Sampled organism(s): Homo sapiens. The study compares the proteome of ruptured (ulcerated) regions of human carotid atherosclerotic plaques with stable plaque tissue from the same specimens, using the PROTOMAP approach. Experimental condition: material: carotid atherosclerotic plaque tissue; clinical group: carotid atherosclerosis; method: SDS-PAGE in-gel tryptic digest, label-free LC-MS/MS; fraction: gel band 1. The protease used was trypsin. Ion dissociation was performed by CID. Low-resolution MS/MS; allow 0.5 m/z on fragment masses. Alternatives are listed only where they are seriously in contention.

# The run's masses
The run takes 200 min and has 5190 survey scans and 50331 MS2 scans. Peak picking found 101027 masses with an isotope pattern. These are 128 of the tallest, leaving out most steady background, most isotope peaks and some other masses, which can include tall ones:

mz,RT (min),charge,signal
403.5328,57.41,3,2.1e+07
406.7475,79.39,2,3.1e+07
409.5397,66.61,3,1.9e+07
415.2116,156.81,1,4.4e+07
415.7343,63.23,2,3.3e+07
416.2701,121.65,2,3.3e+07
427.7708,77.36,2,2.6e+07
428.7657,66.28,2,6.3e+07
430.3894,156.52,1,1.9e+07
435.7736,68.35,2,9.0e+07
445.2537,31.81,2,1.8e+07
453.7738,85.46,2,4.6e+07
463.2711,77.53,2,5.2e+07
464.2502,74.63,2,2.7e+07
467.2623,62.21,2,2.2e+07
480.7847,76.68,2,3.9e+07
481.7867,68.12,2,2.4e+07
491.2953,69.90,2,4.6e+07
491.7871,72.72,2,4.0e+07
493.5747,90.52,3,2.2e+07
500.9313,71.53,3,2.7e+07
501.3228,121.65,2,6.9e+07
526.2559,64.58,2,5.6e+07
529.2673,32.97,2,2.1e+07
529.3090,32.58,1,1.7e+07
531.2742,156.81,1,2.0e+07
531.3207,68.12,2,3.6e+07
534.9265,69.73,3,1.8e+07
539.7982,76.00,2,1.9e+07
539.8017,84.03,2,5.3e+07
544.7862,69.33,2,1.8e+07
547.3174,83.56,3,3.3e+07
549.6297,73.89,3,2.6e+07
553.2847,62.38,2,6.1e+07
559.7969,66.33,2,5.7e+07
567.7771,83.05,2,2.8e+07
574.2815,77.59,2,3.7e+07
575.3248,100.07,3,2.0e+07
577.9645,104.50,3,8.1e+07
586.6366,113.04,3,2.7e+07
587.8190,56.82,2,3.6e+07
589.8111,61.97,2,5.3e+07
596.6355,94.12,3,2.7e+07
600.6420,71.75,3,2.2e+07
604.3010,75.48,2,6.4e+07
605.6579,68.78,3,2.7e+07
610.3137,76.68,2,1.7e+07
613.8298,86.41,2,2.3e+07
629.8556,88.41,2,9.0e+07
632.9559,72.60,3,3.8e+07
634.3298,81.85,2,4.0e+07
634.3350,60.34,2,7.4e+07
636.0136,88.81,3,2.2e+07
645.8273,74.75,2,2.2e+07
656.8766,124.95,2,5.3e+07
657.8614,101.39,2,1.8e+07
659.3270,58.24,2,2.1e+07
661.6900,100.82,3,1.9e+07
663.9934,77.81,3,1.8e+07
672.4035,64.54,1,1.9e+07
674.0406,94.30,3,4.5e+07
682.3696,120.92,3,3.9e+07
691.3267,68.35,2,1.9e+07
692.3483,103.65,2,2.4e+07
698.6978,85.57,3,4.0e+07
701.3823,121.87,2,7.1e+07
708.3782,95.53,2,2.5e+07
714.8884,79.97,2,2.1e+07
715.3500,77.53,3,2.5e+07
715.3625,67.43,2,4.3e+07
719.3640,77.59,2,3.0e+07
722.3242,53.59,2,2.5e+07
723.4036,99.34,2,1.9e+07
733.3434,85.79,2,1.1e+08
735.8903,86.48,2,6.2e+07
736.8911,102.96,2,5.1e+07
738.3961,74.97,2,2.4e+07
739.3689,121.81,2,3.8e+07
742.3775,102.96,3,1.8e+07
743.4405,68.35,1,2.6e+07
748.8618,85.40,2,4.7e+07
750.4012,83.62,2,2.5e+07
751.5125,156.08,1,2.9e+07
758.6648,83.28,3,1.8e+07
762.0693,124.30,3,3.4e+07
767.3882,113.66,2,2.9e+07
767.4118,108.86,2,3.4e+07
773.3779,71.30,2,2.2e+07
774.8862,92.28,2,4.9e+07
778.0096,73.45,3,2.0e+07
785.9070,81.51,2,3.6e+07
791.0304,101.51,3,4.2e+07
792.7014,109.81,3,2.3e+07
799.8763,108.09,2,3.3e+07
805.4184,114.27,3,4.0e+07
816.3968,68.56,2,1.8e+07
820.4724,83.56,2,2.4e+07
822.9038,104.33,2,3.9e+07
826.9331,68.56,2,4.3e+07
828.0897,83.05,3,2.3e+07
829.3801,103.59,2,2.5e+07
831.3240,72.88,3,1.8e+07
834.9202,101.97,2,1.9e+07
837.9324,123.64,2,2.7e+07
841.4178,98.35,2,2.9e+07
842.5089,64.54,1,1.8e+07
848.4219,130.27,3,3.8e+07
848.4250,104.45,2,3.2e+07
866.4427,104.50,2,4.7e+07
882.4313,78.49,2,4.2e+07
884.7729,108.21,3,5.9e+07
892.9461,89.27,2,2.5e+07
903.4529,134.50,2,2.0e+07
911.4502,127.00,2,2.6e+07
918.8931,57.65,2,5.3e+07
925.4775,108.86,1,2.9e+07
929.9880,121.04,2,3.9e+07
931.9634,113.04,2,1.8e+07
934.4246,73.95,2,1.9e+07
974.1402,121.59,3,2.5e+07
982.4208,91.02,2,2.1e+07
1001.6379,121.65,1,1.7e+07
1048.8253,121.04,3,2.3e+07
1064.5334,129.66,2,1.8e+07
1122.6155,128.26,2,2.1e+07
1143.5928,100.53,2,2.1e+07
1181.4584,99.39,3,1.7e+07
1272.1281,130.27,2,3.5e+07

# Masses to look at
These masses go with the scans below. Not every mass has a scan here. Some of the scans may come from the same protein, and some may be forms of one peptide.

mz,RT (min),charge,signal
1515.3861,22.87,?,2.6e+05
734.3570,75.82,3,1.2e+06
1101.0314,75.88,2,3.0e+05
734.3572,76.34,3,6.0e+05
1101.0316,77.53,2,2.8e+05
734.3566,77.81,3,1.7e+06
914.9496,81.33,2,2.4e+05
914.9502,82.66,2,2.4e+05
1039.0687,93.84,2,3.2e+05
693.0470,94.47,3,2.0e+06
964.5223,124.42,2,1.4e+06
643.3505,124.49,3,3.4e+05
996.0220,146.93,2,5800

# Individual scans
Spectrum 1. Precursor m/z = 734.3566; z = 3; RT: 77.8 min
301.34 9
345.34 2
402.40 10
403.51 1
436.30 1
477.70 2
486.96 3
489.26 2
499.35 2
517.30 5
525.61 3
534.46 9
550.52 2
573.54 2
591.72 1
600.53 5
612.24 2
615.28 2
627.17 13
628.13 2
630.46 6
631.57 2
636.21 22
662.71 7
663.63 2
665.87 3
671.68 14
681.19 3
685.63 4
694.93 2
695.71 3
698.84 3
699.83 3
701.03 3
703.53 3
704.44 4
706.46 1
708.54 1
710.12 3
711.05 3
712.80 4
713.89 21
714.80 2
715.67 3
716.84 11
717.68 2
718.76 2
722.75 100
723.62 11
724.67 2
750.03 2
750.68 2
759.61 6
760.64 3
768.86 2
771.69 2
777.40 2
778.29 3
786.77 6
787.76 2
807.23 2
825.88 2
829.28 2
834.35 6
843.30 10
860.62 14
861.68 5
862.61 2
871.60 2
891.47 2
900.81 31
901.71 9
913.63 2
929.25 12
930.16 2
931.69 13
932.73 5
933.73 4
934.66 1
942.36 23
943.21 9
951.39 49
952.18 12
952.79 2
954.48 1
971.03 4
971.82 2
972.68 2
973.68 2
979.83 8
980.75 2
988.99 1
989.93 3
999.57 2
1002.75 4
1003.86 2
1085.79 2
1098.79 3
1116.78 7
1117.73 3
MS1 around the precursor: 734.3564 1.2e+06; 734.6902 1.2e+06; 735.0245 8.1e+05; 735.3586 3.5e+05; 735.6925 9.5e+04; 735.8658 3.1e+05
First choice: unidentified

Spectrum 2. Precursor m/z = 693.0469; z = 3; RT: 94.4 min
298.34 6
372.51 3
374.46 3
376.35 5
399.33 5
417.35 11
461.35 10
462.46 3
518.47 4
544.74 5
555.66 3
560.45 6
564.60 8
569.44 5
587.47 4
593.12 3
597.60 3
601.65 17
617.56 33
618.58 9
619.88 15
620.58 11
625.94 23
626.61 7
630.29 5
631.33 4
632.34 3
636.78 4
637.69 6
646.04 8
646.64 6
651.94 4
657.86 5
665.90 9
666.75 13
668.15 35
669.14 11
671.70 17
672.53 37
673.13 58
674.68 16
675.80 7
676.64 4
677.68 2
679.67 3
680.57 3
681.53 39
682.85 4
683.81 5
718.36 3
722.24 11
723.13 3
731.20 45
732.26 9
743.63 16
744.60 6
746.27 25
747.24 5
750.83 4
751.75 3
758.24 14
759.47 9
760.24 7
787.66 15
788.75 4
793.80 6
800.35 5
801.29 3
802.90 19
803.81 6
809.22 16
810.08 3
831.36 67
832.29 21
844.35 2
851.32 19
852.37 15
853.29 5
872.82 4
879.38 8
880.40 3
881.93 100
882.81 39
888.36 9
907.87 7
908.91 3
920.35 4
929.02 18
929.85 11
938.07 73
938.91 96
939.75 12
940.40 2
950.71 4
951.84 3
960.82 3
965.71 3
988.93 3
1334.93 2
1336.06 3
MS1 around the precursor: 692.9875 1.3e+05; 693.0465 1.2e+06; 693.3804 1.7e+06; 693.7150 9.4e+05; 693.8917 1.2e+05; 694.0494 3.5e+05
First choice: no peptide assigned

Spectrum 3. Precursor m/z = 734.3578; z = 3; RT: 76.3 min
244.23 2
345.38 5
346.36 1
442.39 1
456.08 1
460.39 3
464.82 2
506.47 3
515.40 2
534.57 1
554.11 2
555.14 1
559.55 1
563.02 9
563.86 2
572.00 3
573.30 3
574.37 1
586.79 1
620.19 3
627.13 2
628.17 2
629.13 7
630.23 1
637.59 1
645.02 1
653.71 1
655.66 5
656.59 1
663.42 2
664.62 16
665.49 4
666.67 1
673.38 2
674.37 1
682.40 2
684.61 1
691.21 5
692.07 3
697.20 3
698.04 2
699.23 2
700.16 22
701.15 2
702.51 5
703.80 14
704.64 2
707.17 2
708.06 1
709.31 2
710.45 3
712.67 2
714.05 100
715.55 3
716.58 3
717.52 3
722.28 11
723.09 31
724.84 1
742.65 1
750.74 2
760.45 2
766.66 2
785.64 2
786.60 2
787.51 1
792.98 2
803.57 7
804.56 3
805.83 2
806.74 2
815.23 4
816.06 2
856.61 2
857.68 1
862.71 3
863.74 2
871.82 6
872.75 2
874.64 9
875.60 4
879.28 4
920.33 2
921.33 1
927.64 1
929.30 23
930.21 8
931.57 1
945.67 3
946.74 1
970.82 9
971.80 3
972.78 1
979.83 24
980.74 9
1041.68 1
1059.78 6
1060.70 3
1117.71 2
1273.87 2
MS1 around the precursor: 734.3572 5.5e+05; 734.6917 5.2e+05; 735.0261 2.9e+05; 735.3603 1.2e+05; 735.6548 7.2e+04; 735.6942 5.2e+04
First choice: ED[Carbamidomethyl]KESNPATINAATELDTPK 20% or EDKE[Carbamidomethyl]SNPATINAATELDTPK 20% or E[Carbamidomethyl]DKESNPATINAATELDTPK 15% or [Carbamidomethyl]-EDKESNPATINAATELDTPK 15%
Peak assignments (top candidate):
m/z 244.23: y2
m/z 345.38: y3
m/z 460.39: y4
m/z 464.82: b8^2
m/z 515.40: b9^2
m/z 563.02: b10-H2O^2
m/z 572.00: b10^2
m/z 664.62: b12^2
m/z 700.16: b13^2
m/z 702.51: y6
m/z 750.74: b14^2
m/z 803.57: y7
m/z 804.56: y7 13C
m/z 815.23: b15^2
m/z 874.64: y8
m/z 875.60: y8 13C
m/z 929.30: b17^2
m/z 945.67: y9
m/z 946.74: y9 13C
m/z 970.82: b18-H2O^2
m/z 979.83: b18^2
m/z 1059.78: y10
m/z 1060.70: y10 13C
m/z 1273.87: y12

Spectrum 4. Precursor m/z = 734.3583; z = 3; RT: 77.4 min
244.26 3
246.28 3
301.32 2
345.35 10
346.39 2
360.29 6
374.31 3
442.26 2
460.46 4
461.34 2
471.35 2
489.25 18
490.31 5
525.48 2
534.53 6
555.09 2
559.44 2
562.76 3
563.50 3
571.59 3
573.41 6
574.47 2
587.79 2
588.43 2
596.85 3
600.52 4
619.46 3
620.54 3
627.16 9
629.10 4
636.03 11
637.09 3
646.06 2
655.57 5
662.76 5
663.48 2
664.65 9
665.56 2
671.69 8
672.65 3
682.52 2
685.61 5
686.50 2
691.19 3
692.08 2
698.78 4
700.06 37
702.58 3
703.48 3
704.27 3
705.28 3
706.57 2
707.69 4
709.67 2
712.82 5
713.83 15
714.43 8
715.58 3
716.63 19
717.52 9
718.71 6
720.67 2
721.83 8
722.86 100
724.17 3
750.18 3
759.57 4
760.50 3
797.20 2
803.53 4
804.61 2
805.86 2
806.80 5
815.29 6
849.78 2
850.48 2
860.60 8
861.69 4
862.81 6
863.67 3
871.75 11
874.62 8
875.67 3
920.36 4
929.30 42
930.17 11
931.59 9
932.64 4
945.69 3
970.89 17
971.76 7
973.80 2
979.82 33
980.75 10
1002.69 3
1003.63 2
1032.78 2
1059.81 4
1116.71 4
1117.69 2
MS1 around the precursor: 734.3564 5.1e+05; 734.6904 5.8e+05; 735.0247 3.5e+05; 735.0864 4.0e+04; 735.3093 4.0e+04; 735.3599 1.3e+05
First choice: no peptide assigned

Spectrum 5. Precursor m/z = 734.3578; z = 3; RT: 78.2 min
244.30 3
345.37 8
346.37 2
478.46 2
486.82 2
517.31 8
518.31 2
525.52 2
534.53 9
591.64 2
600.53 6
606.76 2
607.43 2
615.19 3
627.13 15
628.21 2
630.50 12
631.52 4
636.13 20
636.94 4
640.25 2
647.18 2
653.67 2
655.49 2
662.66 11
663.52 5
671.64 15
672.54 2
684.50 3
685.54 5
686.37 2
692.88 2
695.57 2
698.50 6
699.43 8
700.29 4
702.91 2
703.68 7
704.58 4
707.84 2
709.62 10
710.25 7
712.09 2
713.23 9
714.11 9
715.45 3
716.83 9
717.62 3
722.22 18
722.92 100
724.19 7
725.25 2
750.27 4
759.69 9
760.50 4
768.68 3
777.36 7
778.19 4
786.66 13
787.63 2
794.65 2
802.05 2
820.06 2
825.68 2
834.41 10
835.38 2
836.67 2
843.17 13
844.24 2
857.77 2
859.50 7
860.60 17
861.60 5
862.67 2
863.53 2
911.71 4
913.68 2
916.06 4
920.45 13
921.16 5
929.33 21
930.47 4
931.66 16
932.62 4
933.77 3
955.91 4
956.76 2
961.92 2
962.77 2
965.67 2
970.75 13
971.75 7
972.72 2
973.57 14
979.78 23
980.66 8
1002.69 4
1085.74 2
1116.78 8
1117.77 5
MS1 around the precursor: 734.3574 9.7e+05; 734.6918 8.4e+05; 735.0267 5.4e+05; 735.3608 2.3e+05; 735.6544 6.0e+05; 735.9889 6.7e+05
First choice: EDKESNPATINAATELD[Carbamidomethyl]TPK 90%
Peak assignments:
m/z 244.30: y2
m/z 345.37: y3
m/z 517.31: y4
m/z 518.31: y4 13C
m/z 534.53: b10-H2O^2
m/z 600.53: b11^2
m/z 627.13: b12-H2O^2
m/z 630.50: y5
m/z 631.52: y5 13C
m/z 636.13: b12^2
m/z 662.66: b13-H2O^2
m/z 671.64: b13^2
m/z 722.22: b14^2
m/z 786.66: b15^2
m/z 843.17: b16^2
m/z 860.60: y7
m/z 861.60: y7 13C
m/z 929.33: b17^2
m/z 931.66: y8
m/z 932.62: y8 13C
m/z 970.75: b18-H2O^2 or y18-NH3^2
m/z 979.78: b18^2
m/z 1002.69: y9
m/z 1116.78: y10
m/z 1117.77: y10 13C

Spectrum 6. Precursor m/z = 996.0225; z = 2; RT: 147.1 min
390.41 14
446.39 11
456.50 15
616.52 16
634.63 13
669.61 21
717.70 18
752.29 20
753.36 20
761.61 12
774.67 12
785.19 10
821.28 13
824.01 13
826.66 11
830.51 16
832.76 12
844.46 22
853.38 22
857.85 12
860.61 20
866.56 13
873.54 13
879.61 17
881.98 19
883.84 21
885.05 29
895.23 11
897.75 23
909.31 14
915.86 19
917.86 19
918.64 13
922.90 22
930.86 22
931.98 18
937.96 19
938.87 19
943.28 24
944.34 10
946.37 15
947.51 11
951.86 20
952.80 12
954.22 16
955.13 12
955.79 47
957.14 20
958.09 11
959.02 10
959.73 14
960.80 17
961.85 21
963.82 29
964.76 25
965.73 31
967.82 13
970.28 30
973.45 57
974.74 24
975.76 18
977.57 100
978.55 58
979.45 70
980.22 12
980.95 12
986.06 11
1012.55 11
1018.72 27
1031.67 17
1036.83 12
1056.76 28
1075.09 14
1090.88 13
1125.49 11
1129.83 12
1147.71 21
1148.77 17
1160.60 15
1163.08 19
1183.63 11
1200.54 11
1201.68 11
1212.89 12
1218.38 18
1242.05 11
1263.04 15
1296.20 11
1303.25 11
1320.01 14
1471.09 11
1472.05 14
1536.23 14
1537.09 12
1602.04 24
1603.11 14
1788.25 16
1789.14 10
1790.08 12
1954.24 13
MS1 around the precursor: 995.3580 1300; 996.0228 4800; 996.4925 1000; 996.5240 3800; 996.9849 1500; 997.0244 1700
First choice: none found

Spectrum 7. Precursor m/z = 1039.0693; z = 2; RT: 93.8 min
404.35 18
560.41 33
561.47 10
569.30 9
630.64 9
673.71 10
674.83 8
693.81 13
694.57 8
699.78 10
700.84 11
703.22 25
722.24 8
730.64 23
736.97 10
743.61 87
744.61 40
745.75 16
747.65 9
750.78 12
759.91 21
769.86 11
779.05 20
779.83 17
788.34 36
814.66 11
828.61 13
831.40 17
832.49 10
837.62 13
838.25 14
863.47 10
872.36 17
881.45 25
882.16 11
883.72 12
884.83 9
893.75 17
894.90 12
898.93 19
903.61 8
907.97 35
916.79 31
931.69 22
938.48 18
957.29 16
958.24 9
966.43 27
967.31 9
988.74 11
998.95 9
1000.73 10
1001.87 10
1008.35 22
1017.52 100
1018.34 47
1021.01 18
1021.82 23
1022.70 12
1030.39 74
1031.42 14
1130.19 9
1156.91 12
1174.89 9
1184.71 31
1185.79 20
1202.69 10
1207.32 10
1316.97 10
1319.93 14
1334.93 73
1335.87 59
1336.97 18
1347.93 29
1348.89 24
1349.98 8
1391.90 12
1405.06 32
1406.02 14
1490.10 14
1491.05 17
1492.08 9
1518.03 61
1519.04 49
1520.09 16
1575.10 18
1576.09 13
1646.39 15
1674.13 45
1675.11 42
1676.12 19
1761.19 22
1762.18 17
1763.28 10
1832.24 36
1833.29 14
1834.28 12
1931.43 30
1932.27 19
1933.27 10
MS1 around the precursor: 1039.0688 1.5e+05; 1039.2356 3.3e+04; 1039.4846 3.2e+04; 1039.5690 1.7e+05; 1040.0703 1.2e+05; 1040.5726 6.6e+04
First choice: TTLTGLRPGTE[Carbamidomethyl]YGIGVSAVK 65%
Peak assignments:
m/z 404.35: y4
m/z 560.41: y6
m/z 561.47: y6 13C
m/z 673.71: y7
m/z 730.64: y8
m/z 743.61: b7
m/z 744.61: b7 13C
m/z 788.34: b15^2
m/z 831.40: y16^2
m/z 893.75: y9
m/z 894.90: y9 13C
m/z 916.79: b18^2
m/z 938.48: y18^2
m/z 988.74: y19^2
m/z 998.95: b10
m/z 1030.39: parent-H2O^2
m/z 1184.71: b11
m/z 1185.79: b11 13C
m/z 1334.93: y13
m/z 1335.87: y13 13C
m/z 1347.93: b12
m/z 1348.89: b12 13C
m/z 1405.06: b13
m/z 1406.02: b13 13C
m/z 1491.05: y14
m/z 1492.08: y14 13C
m/z 1518.03: b14
m/z 1519.04: b14 13C
m/z 1575.10: b15
m/z 1576.09: b15 13C
m/z 1674.13: b16
m/z 1675.11: b16 13C
m/z 1761.19: b17
m/z 1832.24: b18
m/z 1833.29: b18 13C
m/z 1931.43: b19
m/z 1932.27: b19 13C

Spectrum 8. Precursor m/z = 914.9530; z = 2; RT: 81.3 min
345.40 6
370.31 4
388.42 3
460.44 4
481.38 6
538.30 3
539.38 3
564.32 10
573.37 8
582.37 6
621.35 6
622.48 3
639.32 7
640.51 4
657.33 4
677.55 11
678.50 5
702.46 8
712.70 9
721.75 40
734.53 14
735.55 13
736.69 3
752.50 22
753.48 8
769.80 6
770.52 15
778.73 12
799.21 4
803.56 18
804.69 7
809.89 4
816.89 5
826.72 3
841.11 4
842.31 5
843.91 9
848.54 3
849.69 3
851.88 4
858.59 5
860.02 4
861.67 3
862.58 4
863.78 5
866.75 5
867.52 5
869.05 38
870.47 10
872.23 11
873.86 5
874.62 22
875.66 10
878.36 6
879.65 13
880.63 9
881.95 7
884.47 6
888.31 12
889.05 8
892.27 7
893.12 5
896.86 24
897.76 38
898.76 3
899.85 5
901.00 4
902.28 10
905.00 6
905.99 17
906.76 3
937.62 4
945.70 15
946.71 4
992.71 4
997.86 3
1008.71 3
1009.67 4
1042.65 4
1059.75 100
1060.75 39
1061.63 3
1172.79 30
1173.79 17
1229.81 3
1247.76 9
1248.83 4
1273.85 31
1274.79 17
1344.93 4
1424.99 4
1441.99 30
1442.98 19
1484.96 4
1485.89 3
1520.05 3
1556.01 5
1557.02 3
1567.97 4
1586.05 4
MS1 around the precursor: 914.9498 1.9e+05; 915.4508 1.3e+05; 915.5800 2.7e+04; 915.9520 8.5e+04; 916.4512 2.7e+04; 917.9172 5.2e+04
First choice: E[Carbamidomethyl]SNPATINAATELDTPK 55% or [Carbamidomethyl]-ESNPATINAATELDTPK 15%
Peak assignments (top candidate):
m/z 345.40: y3
m/z 370.31: b3-H2O
m/z 388.42: b3
m/z 460.44: y4
m/z 538.30: b5-H2O
m/z 573.37: y5
m/z 702.46: y6
m/z 712.70: y14-H2O^2
m/z 721.75: y14^2
m/z 752.50: b7-H2O
m/z 770.52: b7
m/z 778.73: y15^2
m/z 803.56: y7
m/z 804.69: y7 13C
m/z 874.62: y8
m/z 875.66: y8 13C
m/z 905.99: parent-H2O^2
m/z 937.62: b9-H2O
m/z 945.70: y9
m/z 946.71: y9 13C
m/z 1008.71: b10-H2O
m/z 1009.67: b10-NH3
m/z 1042.65: y10-NH3
m/z 1059.75: y10
m/z 1060.75: y10 13C
m/z 1172.79: y11
m/z 1173.79: y11 13C
m/z 1273.85: y12
m/z 1274.79: y12 13C
m/z 1344.93: y13
m/z 1441.99: y14
m/z 1442.98: y14 13C
m/z 1484.96: b14
m/z 1485.89: b14 13C
m/z 1556.01: y15
m/z 1557.02: y15 13C
m/z 1567.97: b15-H2O

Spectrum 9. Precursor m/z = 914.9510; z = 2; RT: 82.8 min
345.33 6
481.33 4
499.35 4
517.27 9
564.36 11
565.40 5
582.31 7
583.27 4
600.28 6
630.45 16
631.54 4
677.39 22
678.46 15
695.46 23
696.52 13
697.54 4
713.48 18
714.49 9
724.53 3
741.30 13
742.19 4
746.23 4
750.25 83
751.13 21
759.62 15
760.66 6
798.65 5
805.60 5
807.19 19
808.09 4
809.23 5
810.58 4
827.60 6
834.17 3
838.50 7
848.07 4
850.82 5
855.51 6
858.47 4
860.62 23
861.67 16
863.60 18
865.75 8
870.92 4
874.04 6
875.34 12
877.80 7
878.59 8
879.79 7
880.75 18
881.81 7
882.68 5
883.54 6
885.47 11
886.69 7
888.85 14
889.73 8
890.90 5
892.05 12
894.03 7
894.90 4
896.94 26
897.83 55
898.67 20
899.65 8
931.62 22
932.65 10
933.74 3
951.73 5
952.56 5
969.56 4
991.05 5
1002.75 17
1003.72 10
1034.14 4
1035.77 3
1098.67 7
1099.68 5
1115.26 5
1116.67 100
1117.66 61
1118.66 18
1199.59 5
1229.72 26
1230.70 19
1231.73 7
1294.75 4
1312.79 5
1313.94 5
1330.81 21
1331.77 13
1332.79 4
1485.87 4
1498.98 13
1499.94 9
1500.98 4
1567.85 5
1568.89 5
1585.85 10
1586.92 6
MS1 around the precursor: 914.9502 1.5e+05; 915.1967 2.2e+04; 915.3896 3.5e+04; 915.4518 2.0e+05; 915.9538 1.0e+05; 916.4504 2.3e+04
Against scan 5, this peptide measures about 372.16 Da lighter. Recurring here: that scan's y3, y4, y5, y7, y8, y9 and y10.
First choice: ESNPATINAATELD[Carbamidomethyl]TPK 90%
Peak assignments:
m/z 345.33: y3
m/z 481.33: b5-H2O
m/z 517.27: y4
m/z 582.31: b6-H2O
m/z 630.45: y5
m/z 631.54: y5 13C
m/z 695.46: b7-H2O
m/z 713.48: b7
m/z 714.49: b7 13C
m/z 750.25: y14^2
m/z 759.62: y6
m/z 760.66: y6 13C
m/z 807.19: y15^2
m/z 810.58: b8-NH3
m/z 827.60: b8
m/z 860.62: y7
m/z 861.67: y7 13C
m/z 931.62: y8
m/z 932.65: y8 13C
m/z 952.56: b10-NH3
m/z 969.56: b10
m/z 1002.75: y9
m/z 1003.72: y9 13C
m/z 1098.67: y10-H2O
m/z 1116.67: y10
m/z 1117.66: y10 13C
m/z 1199.59: b12
m/z 1229.72: y11
m/z 1230.70: y11 13C
m/z 1294.75: b13-H2O
m/z 1330.81: y12
m/z 1331.77: y12 13C
m/z 1498.98: y14
m/z 1499.94: y14 13C
m/z 1567.85: b15-H2O
m/z 1585.85: b15
m/z 1586.92: b15 13C

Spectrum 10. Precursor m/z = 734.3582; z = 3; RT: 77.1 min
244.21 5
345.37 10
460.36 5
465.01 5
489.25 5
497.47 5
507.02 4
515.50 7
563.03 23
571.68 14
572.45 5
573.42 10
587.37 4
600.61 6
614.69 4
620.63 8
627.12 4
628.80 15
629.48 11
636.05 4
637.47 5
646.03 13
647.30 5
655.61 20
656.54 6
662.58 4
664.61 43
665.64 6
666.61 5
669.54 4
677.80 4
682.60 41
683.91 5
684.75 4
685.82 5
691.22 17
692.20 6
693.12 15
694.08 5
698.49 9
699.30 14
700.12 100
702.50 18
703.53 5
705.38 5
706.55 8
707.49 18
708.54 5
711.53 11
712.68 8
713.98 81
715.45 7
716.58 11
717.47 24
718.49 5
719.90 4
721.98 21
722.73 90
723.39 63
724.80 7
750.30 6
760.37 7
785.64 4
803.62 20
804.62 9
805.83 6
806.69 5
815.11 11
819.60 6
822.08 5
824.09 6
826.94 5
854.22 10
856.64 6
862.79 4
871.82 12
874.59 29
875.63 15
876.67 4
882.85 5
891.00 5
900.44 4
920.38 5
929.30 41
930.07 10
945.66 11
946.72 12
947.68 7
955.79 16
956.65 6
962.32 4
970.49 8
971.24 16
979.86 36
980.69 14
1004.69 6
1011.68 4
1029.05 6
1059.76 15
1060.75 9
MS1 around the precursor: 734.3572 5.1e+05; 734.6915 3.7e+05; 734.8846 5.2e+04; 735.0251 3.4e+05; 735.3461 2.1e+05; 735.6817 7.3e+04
First choice: ED[Carbamidomethyl]KESNPATINAATELDTPK 20% or EDKE[Carbamidomethyl]SNPATINAATELDTPK 20% or E[Carbamidomethyl]DKESNPATINAATELDTPK 15% or [Carbamidomethyl]-EDKESNPATINAATELDTPK 15%
Peak assignments (top candidate):
m/z 244.21: y2
m/z 345.37: y3
m/z 460.36: y4
m/z 563.03: b10-H2O^2
m/z 573.42: y5
m/z 655.61: b12-H2O^2
m/z 664.61: b12^2
m/z 700.12: b13^2
m/z 702.50: y6
m/z 703.53: y6 13C
m/z 760.37: b6
m/z 803.62: y7
m/z 804.62: y7 13C
m/z 815.11: b15^2
m/z 822.08: y16^2
m/z 871.82: b16^2
m/z 874.59: y8
m/z 875.63: y8 13C
m/z 929.30: b17^2
m/z 945.66: y9
m/z 979.86: b18^2
m/z 1059.76: y10
m/z 1060.75: y10 13C

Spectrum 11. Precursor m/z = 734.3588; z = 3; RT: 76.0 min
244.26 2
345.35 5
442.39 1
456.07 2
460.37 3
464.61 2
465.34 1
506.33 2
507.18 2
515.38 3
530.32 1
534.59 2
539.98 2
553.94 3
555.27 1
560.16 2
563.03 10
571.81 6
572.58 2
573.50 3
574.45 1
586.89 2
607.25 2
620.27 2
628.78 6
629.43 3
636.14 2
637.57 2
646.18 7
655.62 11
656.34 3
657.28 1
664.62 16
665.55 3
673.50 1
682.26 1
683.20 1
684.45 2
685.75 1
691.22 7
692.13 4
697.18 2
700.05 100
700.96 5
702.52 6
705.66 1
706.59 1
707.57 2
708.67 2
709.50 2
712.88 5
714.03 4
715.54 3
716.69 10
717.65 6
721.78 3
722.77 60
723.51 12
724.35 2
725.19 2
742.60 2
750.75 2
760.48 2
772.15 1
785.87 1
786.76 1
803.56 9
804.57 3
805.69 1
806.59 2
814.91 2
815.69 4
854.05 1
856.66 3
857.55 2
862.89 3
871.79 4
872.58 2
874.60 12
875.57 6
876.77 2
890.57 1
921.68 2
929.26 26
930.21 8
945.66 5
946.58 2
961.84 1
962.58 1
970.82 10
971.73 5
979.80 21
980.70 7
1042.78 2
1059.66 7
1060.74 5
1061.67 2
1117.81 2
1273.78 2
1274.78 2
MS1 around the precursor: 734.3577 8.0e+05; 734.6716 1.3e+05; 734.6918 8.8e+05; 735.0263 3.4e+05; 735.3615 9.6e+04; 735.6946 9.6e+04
First choice: ED[Carbamidomethyl]KESNPATINAATELDTPK 20% or EDKE[Carbamidomethyl]SNPATINAATELDTPK 20% or E[Carbamidomethyl]DKESNPATINAATELDTPK 15% or [Carbamidomethyl]-EDKESNPATINAATELDTPK 10%
Peak assignments (top candidate):
m/z 244.26: y2
m/z 345.35: y3
m/z 460.37: y4
m/z 515.38: b9^2
m/z 563.03: b10-H2O^2
m/z 571.81: b10^2
m/z 573.50: y5
m/z 574.45: y5 13C
m/z 655.62: b12-H2O^2
m/z 664.62: b12^2
m/z 700.05: b13^2
m/z 702.52: y6
m/z 803.56: y7
m/z 804.57: y7 13C
m/z 814.91: b15^2
m/z 856.66: y8-H2O
m/z 874.60: y8
m/z 875.57: y8 13C
m/z 929.26: b17^2
m/z 945.66: y9
m/z 946.58: y9 13C
m/z 970.82: b18-H2O^2
m/z 979.80: b18^2
m/z 1059.66: y10
m/z 1060.74: y10 13C

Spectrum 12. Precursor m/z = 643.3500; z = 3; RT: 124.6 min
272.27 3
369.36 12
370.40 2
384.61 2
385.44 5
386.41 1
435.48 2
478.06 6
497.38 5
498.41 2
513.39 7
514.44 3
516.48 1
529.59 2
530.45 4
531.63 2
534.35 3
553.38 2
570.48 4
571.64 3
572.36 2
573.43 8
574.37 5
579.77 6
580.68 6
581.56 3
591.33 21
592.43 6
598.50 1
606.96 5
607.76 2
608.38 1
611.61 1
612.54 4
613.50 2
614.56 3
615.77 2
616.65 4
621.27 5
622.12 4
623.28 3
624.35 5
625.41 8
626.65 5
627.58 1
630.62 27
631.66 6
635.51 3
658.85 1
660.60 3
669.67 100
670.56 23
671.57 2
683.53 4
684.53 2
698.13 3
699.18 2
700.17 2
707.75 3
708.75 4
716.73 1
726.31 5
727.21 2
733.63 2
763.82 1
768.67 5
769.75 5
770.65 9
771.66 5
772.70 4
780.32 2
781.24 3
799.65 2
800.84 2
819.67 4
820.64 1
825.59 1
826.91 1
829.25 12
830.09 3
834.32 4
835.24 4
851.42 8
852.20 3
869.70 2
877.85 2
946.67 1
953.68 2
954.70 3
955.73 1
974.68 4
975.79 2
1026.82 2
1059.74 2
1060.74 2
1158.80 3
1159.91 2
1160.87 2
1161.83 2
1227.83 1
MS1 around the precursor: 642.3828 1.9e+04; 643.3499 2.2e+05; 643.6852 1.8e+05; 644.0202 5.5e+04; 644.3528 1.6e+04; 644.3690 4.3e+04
First choice: LNYSLPTGQWVGVQLPR 99%
Peak assignments:
m/z 272.27: y2
m/z 385.44: y3
m/z 386.41: y3 13C
m/z 513.39: y4
m/z 514.44: y4 13C
m/z 570.48: y10^2
m/z 573.43: b5-H2O
m/z 591.33: b5
m/z 592.43: b5 13C
m/z 612.54: y5
m/z 613.50: y5 13C
m/z 630.62: b11^2
m/z 669.67: y12^2 or y6
m/z 768.67: y7
m/z 829.25: b15^2
m/z 851.42: y15^2
m/z 954.70: y8
m/z 955.73: y8 13C
m/z 974.68: b9
m/z 975.79: b9 13C

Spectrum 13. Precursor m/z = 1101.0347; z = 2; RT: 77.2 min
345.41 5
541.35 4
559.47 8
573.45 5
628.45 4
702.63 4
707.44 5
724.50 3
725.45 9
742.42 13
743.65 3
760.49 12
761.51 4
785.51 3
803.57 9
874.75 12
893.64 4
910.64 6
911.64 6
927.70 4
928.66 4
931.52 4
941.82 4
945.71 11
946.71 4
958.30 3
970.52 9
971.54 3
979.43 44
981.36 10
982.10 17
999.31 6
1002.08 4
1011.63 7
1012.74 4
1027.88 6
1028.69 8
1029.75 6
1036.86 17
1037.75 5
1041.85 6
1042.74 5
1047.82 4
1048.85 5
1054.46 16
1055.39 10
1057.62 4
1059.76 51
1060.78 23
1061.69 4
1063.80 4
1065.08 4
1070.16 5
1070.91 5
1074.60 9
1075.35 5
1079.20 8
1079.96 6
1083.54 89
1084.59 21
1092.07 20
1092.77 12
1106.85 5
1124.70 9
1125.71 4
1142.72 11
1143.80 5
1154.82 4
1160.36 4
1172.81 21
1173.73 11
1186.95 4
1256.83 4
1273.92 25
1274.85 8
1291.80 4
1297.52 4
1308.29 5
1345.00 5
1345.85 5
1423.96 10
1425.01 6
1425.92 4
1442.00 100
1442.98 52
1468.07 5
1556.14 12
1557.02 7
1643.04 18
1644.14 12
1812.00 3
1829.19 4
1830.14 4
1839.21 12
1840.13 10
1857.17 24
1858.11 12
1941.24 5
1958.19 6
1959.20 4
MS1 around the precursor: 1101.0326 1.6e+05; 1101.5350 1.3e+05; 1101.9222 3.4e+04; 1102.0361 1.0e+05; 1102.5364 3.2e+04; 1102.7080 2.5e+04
First choice: EDKE[Carbamidomethyl]SNPATINAATELDTPK 60% or ED[Carbamidomethyl]KESNPATINAATELDTPK 15% or EDK[Carbamidomethyl]ESNPATINAATELDTPK 5% or [Carbamidomethyl]-EDKESNPATINAATELDTPK 5%
Peak assignments (top candidate):
m/z 541.35: b4-H2O
m/z 559.47: b4
m/z 573.45: y5
m/z 628.45: b5-H2O
m/z 702.63: y6
m/z 742.42: b6-H2O
m/z 760.49: b6
m/z 761.51: b6 13C
m/z 803.57: y7
m/z 874.75: y8
m/z 910.64: b8-H2O
m/z 911.64: b8-NH3
m/z 927.70: y9-H2O
m/z 945.71: y9
m/z 946.71: y9 13C
m/z 979.43: y18^2
m/z 1011.63: b9-H2O
m/z 1036.86: y19^2
m/z 1059.76: y10
m/z 1060.78: y10 13C
m/z 1092.07: parent-H2O^2
m/z 1124.70: b10-H2O
m/z 1142.72: b10
m/z 1143.80: b10 13C
m/z 1154.82: y11-H2O
m/z 1172.81: y11
m/z 1173.73: y11 13C
m/z 1273.92: y12
m/z 1274.85: y12 13C
m/z 1345.00: y13
m/z 1345.85: y13 13C
m/z 1423.96: y14-H2O
m/z 1442.00: y14
m/z 1442.98: y14 13C
m/z 1556.14: y15
m/z 1557.02: y15 13C
m/z 1643.04: y16
m/z 1644.14: y16 13C
m/z 1812.00: y17-NH3
m/z 1829.19: y17
m/z 1830.14: y17 13C
m/z 1857.17: b17
m/z 1858.11: b17 13C
m/z 1958.19: b18
m/z 1959.20: b18 13C

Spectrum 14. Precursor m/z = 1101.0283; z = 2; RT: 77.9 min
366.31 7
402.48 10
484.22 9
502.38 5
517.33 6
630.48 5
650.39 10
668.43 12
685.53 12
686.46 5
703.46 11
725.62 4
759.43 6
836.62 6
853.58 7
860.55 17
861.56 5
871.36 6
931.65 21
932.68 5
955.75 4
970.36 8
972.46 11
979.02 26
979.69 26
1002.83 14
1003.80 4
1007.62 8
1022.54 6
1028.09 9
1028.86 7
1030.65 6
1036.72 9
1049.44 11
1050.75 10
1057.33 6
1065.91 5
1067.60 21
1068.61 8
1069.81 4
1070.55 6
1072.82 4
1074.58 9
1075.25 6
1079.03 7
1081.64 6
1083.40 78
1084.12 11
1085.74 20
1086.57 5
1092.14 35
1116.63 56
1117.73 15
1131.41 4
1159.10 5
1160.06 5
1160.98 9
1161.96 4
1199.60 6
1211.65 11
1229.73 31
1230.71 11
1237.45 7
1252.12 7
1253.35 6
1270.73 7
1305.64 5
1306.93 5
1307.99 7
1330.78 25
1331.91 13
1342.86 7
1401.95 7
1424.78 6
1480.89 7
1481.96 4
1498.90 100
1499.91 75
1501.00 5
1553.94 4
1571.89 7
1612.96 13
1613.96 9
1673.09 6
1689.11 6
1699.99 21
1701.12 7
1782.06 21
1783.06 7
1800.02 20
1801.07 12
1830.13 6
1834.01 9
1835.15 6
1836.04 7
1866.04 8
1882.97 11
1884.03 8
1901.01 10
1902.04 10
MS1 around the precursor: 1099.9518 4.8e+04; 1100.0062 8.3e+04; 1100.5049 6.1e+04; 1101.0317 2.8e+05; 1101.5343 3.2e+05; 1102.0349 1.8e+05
First choice: none found

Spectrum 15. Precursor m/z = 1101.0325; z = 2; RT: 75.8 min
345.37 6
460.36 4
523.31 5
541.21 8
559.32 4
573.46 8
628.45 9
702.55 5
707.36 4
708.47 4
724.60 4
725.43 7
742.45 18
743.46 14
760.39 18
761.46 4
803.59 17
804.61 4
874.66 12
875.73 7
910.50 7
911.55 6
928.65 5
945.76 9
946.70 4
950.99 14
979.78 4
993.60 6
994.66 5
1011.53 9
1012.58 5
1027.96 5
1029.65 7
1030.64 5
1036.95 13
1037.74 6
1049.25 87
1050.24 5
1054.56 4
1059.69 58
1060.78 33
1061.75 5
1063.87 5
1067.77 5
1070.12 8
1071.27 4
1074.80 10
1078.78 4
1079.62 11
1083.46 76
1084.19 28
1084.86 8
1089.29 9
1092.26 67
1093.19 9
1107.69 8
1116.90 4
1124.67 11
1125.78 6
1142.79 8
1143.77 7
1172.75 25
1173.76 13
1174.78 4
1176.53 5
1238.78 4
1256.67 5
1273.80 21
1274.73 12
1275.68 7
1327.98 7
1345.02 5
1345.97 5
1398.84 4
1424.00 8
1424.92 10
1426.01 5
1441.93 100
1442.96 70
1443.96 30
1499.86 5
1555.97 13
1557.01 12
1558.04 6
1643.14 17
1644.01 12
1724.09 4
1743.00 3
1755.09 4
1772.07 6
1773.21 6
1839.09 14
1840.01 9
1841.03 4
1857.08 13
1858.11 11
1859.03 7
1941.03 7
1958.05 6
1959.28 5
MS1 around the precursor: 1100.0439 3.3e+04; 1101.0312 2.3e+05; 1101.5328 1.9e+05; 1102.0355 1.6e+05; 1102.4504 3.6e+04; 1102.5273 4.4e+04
First choice: ED[Carbamidomethyl]KESNPATINAATELDTPK 30% or [Carbamidomethyl]-EDKESNPATINAATELDTPK 15% or EDKE[Carbamidomethyl]SNPATINAATELDTPK 10% or E[Carbamidomethyl]DKESNPATINAATELDTPK 10%
Peak assignments (top candidate):
m/z 345.37: y3
m/z 460.36: y4
m/z 559.32: b4
m/z 573.46: y5
m/z 628.45: b5-H2O
m/z 702.55: y6
m/z 742.45: b6-H2O
m/z 760.39: b6
m/z 761.46: b6 13C
m/z 803.59: y7
m/z 804.61: y7 13C
m/z 874.66: y8
m/z 875.73: y8 13C
m/z 910.50: b8-H2O
m/z 945.76: y9
m/z 946.70: y9 13C
m/z 1011.53: b9-H2O
m/z 1029.65: b9
m/z 1030.64: b9 13C
m/z 1036.95: y19^2
m/z 1059.69: y10
m/z 1060.78: y10 13C
m/z 1092.26: parent-H2O^2
m/z 1124.67: b10-H2O
m/z 1142.79: b10
m/z 1143.77: b10 13C
m/z 1172.75: y11
m/z 1173.76: y11 13C
m/z 1238.78: b11-H2O
m/z 1256.67: b11
m/z 1273.80: y12
m/z 1274.73: y12 13C
m/z 1398.84: b13
m/z 1424.92: y14-NH3
m/z 1426.01: y14-NH3 13C
m/z 1441.93: y14
m/z 1442.96: y14 13C
m/z 1499.86: b14
m/z 1555.97: y15
m/z 1557.01: y15 13C
m/z 1643.14: y16
m/z 1644.01: y16 13C
m/z 1724.09: b16-H2O
m/z 1755.09: y17-NH3
m/z 1772.07: y17
m/z 1773.21: y17 13C
m/z 1839.09: b17-H2O
m/z 1857.08: b17
m/z 1858.11: b17 13C
m/z 1941.03: b18-NH3
m/z 1958.05: b18

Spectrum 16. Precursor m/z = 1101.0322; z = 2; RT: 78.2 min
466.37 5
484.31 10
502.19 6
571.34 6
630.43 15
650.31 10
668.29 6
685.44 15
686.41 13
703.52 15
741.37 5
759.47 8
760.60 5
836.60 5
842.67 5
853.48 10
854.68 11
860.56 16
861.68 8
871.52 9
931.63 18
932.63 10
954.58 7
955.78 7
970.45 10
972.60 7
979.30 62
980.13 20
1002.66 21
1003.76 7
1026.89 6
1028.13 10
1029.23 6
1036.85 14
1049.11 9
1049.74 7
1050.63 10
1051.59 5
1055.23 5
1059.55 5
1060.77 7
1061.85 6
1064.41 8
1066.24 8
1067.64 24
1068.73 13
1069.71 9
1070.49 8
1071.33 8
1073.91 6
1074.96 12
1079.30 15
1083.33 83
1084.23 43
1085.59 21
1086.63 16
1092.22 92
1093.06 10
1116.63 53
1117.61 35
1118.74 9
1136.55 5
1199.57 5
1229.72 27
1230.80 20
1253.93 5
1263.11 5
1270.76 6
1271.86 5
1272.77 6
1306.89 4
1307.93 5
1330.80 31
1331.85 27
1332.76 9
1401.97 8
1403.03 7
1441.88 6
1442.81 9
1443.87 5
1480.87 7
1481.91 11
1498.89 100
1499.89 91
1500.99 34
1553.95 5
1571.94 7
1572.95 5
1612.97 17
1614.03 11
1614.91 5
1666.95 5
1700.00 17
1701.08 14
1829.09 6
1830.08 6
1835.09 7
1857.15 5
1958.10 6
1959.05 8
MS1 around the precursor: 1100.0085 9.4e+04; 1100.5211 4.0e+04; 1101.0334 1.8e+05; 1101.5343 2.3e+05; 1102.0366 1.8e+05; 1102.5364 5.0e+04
The same neutral mass as scan 5, at another charge and at about the same time. Recurring here: that scan's y5, y7, y8, y9 and y10.
First choice: EDKESNPATINAATELD[Carbamidomethyl]TPK 70%
Peak assignments:
m/z 484.31: b4-H2O
m/z 502.19: b4
m/z 571.34: b5-H2O
m/z 630.43: y5
m/z 685.44: b6-H2O
m/z 703.52: b6
m/z 759.47: y6
m/z 760.60: y6 13C
m/z 853.48: b8-H2O
m/z 860.56: y7
m/z 861.68: y7 13C
m/z 871.52: b8
m/z 931.63: y8
m/z 932.63: y8 13C
m/z 954.58: b9-H2O
m/z 972.60: b9
m/z 979.30: y18^2
m/z 1002.66: y9
m/z 1003.76: y9 13C
m/z 1036.85: y19^2
m/z 1067.64: b10-H2O
m/z 1068.73: b10-H2O 13C
m/z 1085.59: b10
m/z 1086.63: b10 13C
m/z 1092.22: parent-H2O^2
m/z 1116.63: y10
m/z 1117.61: y10 13C
m/z 1199.57: b11
m/z 1229.72: y11
m/z 1230.80: y11 13C
m/z 1270.76: b12
m/z 1271.86: b12 13C
m/z 1330.80: y12
m/z 1331.85: y12 13C
m/z 1401.97: y13
m/z 1403.03: y13 13C
m/z 1442.81: b14
m/z 1443.87: b14 13C
m/z 1480.87: y14-H2O
m/z 1481.91: y14-NH3
m/z 1498.89: y14
m/z 1499.89: y14 13C
m/z 1553.95: b15-H2O
m/z 1571.94: b15
m/z 1572.95: b15 13C
m/z 1612.97: y15
m/z 1614.03: y15 13C
m/z 1666.95: b16-H2O
m/z 1700.00: y16
m/z 1701.08: y16 13C
m/z 1829.09: y17
m/z 1830.08: y17 13C
m/z 1958.10: b18
m/z 1959.05: b18 13C

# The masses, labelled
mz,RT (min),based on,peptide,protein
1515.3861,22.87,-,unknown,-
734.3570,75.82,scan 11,ED[Carbamidomethyl]KESNPATINAATELDTPK (only a guess),"TNC, if the peptide is right"
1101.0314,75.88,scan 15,ED[Carbamidomethyl]KESNPATINAATELDTPK (only a guess),"TNC, if the peptide is right"
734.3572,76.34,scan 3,ED[Carbamidomethyl]KESNPATINAATELDTPK (only a guess),"TNC, if the peptide is right"
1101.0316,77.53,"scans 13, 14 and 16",EDKESNPATINAATELD[Carbamidomethyl]TPK (uncertain),"TNC, if the peptide is right"
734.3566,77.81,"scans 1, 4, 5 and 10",EDKESNPATINAATELD[Carbamidomethyl]TPK,TNC
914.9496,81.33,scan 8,E[Carbamidomethyl]SNPATINAATELDTPK (uncertain),"TNC, if the peptide is right"
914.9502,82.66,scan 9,ESNPATINAATELD[Carbamidomethyl]TPK,TNC
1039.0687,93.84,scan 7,TTLTGLRPGTE[Carbamidomethyl]YGIGVSAVK (uncertain),"TNC, if the peptide is right"
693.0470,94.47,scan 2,unknown,-
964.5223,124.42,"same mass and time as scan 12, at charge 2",LNYSLPTGQWVGVQLPR,TNC
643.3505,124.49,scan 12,LNYSLPTGQWVGVQLPR,TNC
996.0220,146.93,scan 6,unknown,-

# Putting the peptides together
- Scans 5, 9, 12 and 13: 3 peptides of Tenascin (TNC, P24821). These scans cover residues 970-989 and 1017-1033 of its 2201 residues. Scans 3, 7, 8, 10, 11, 15 and 16 may belong here too.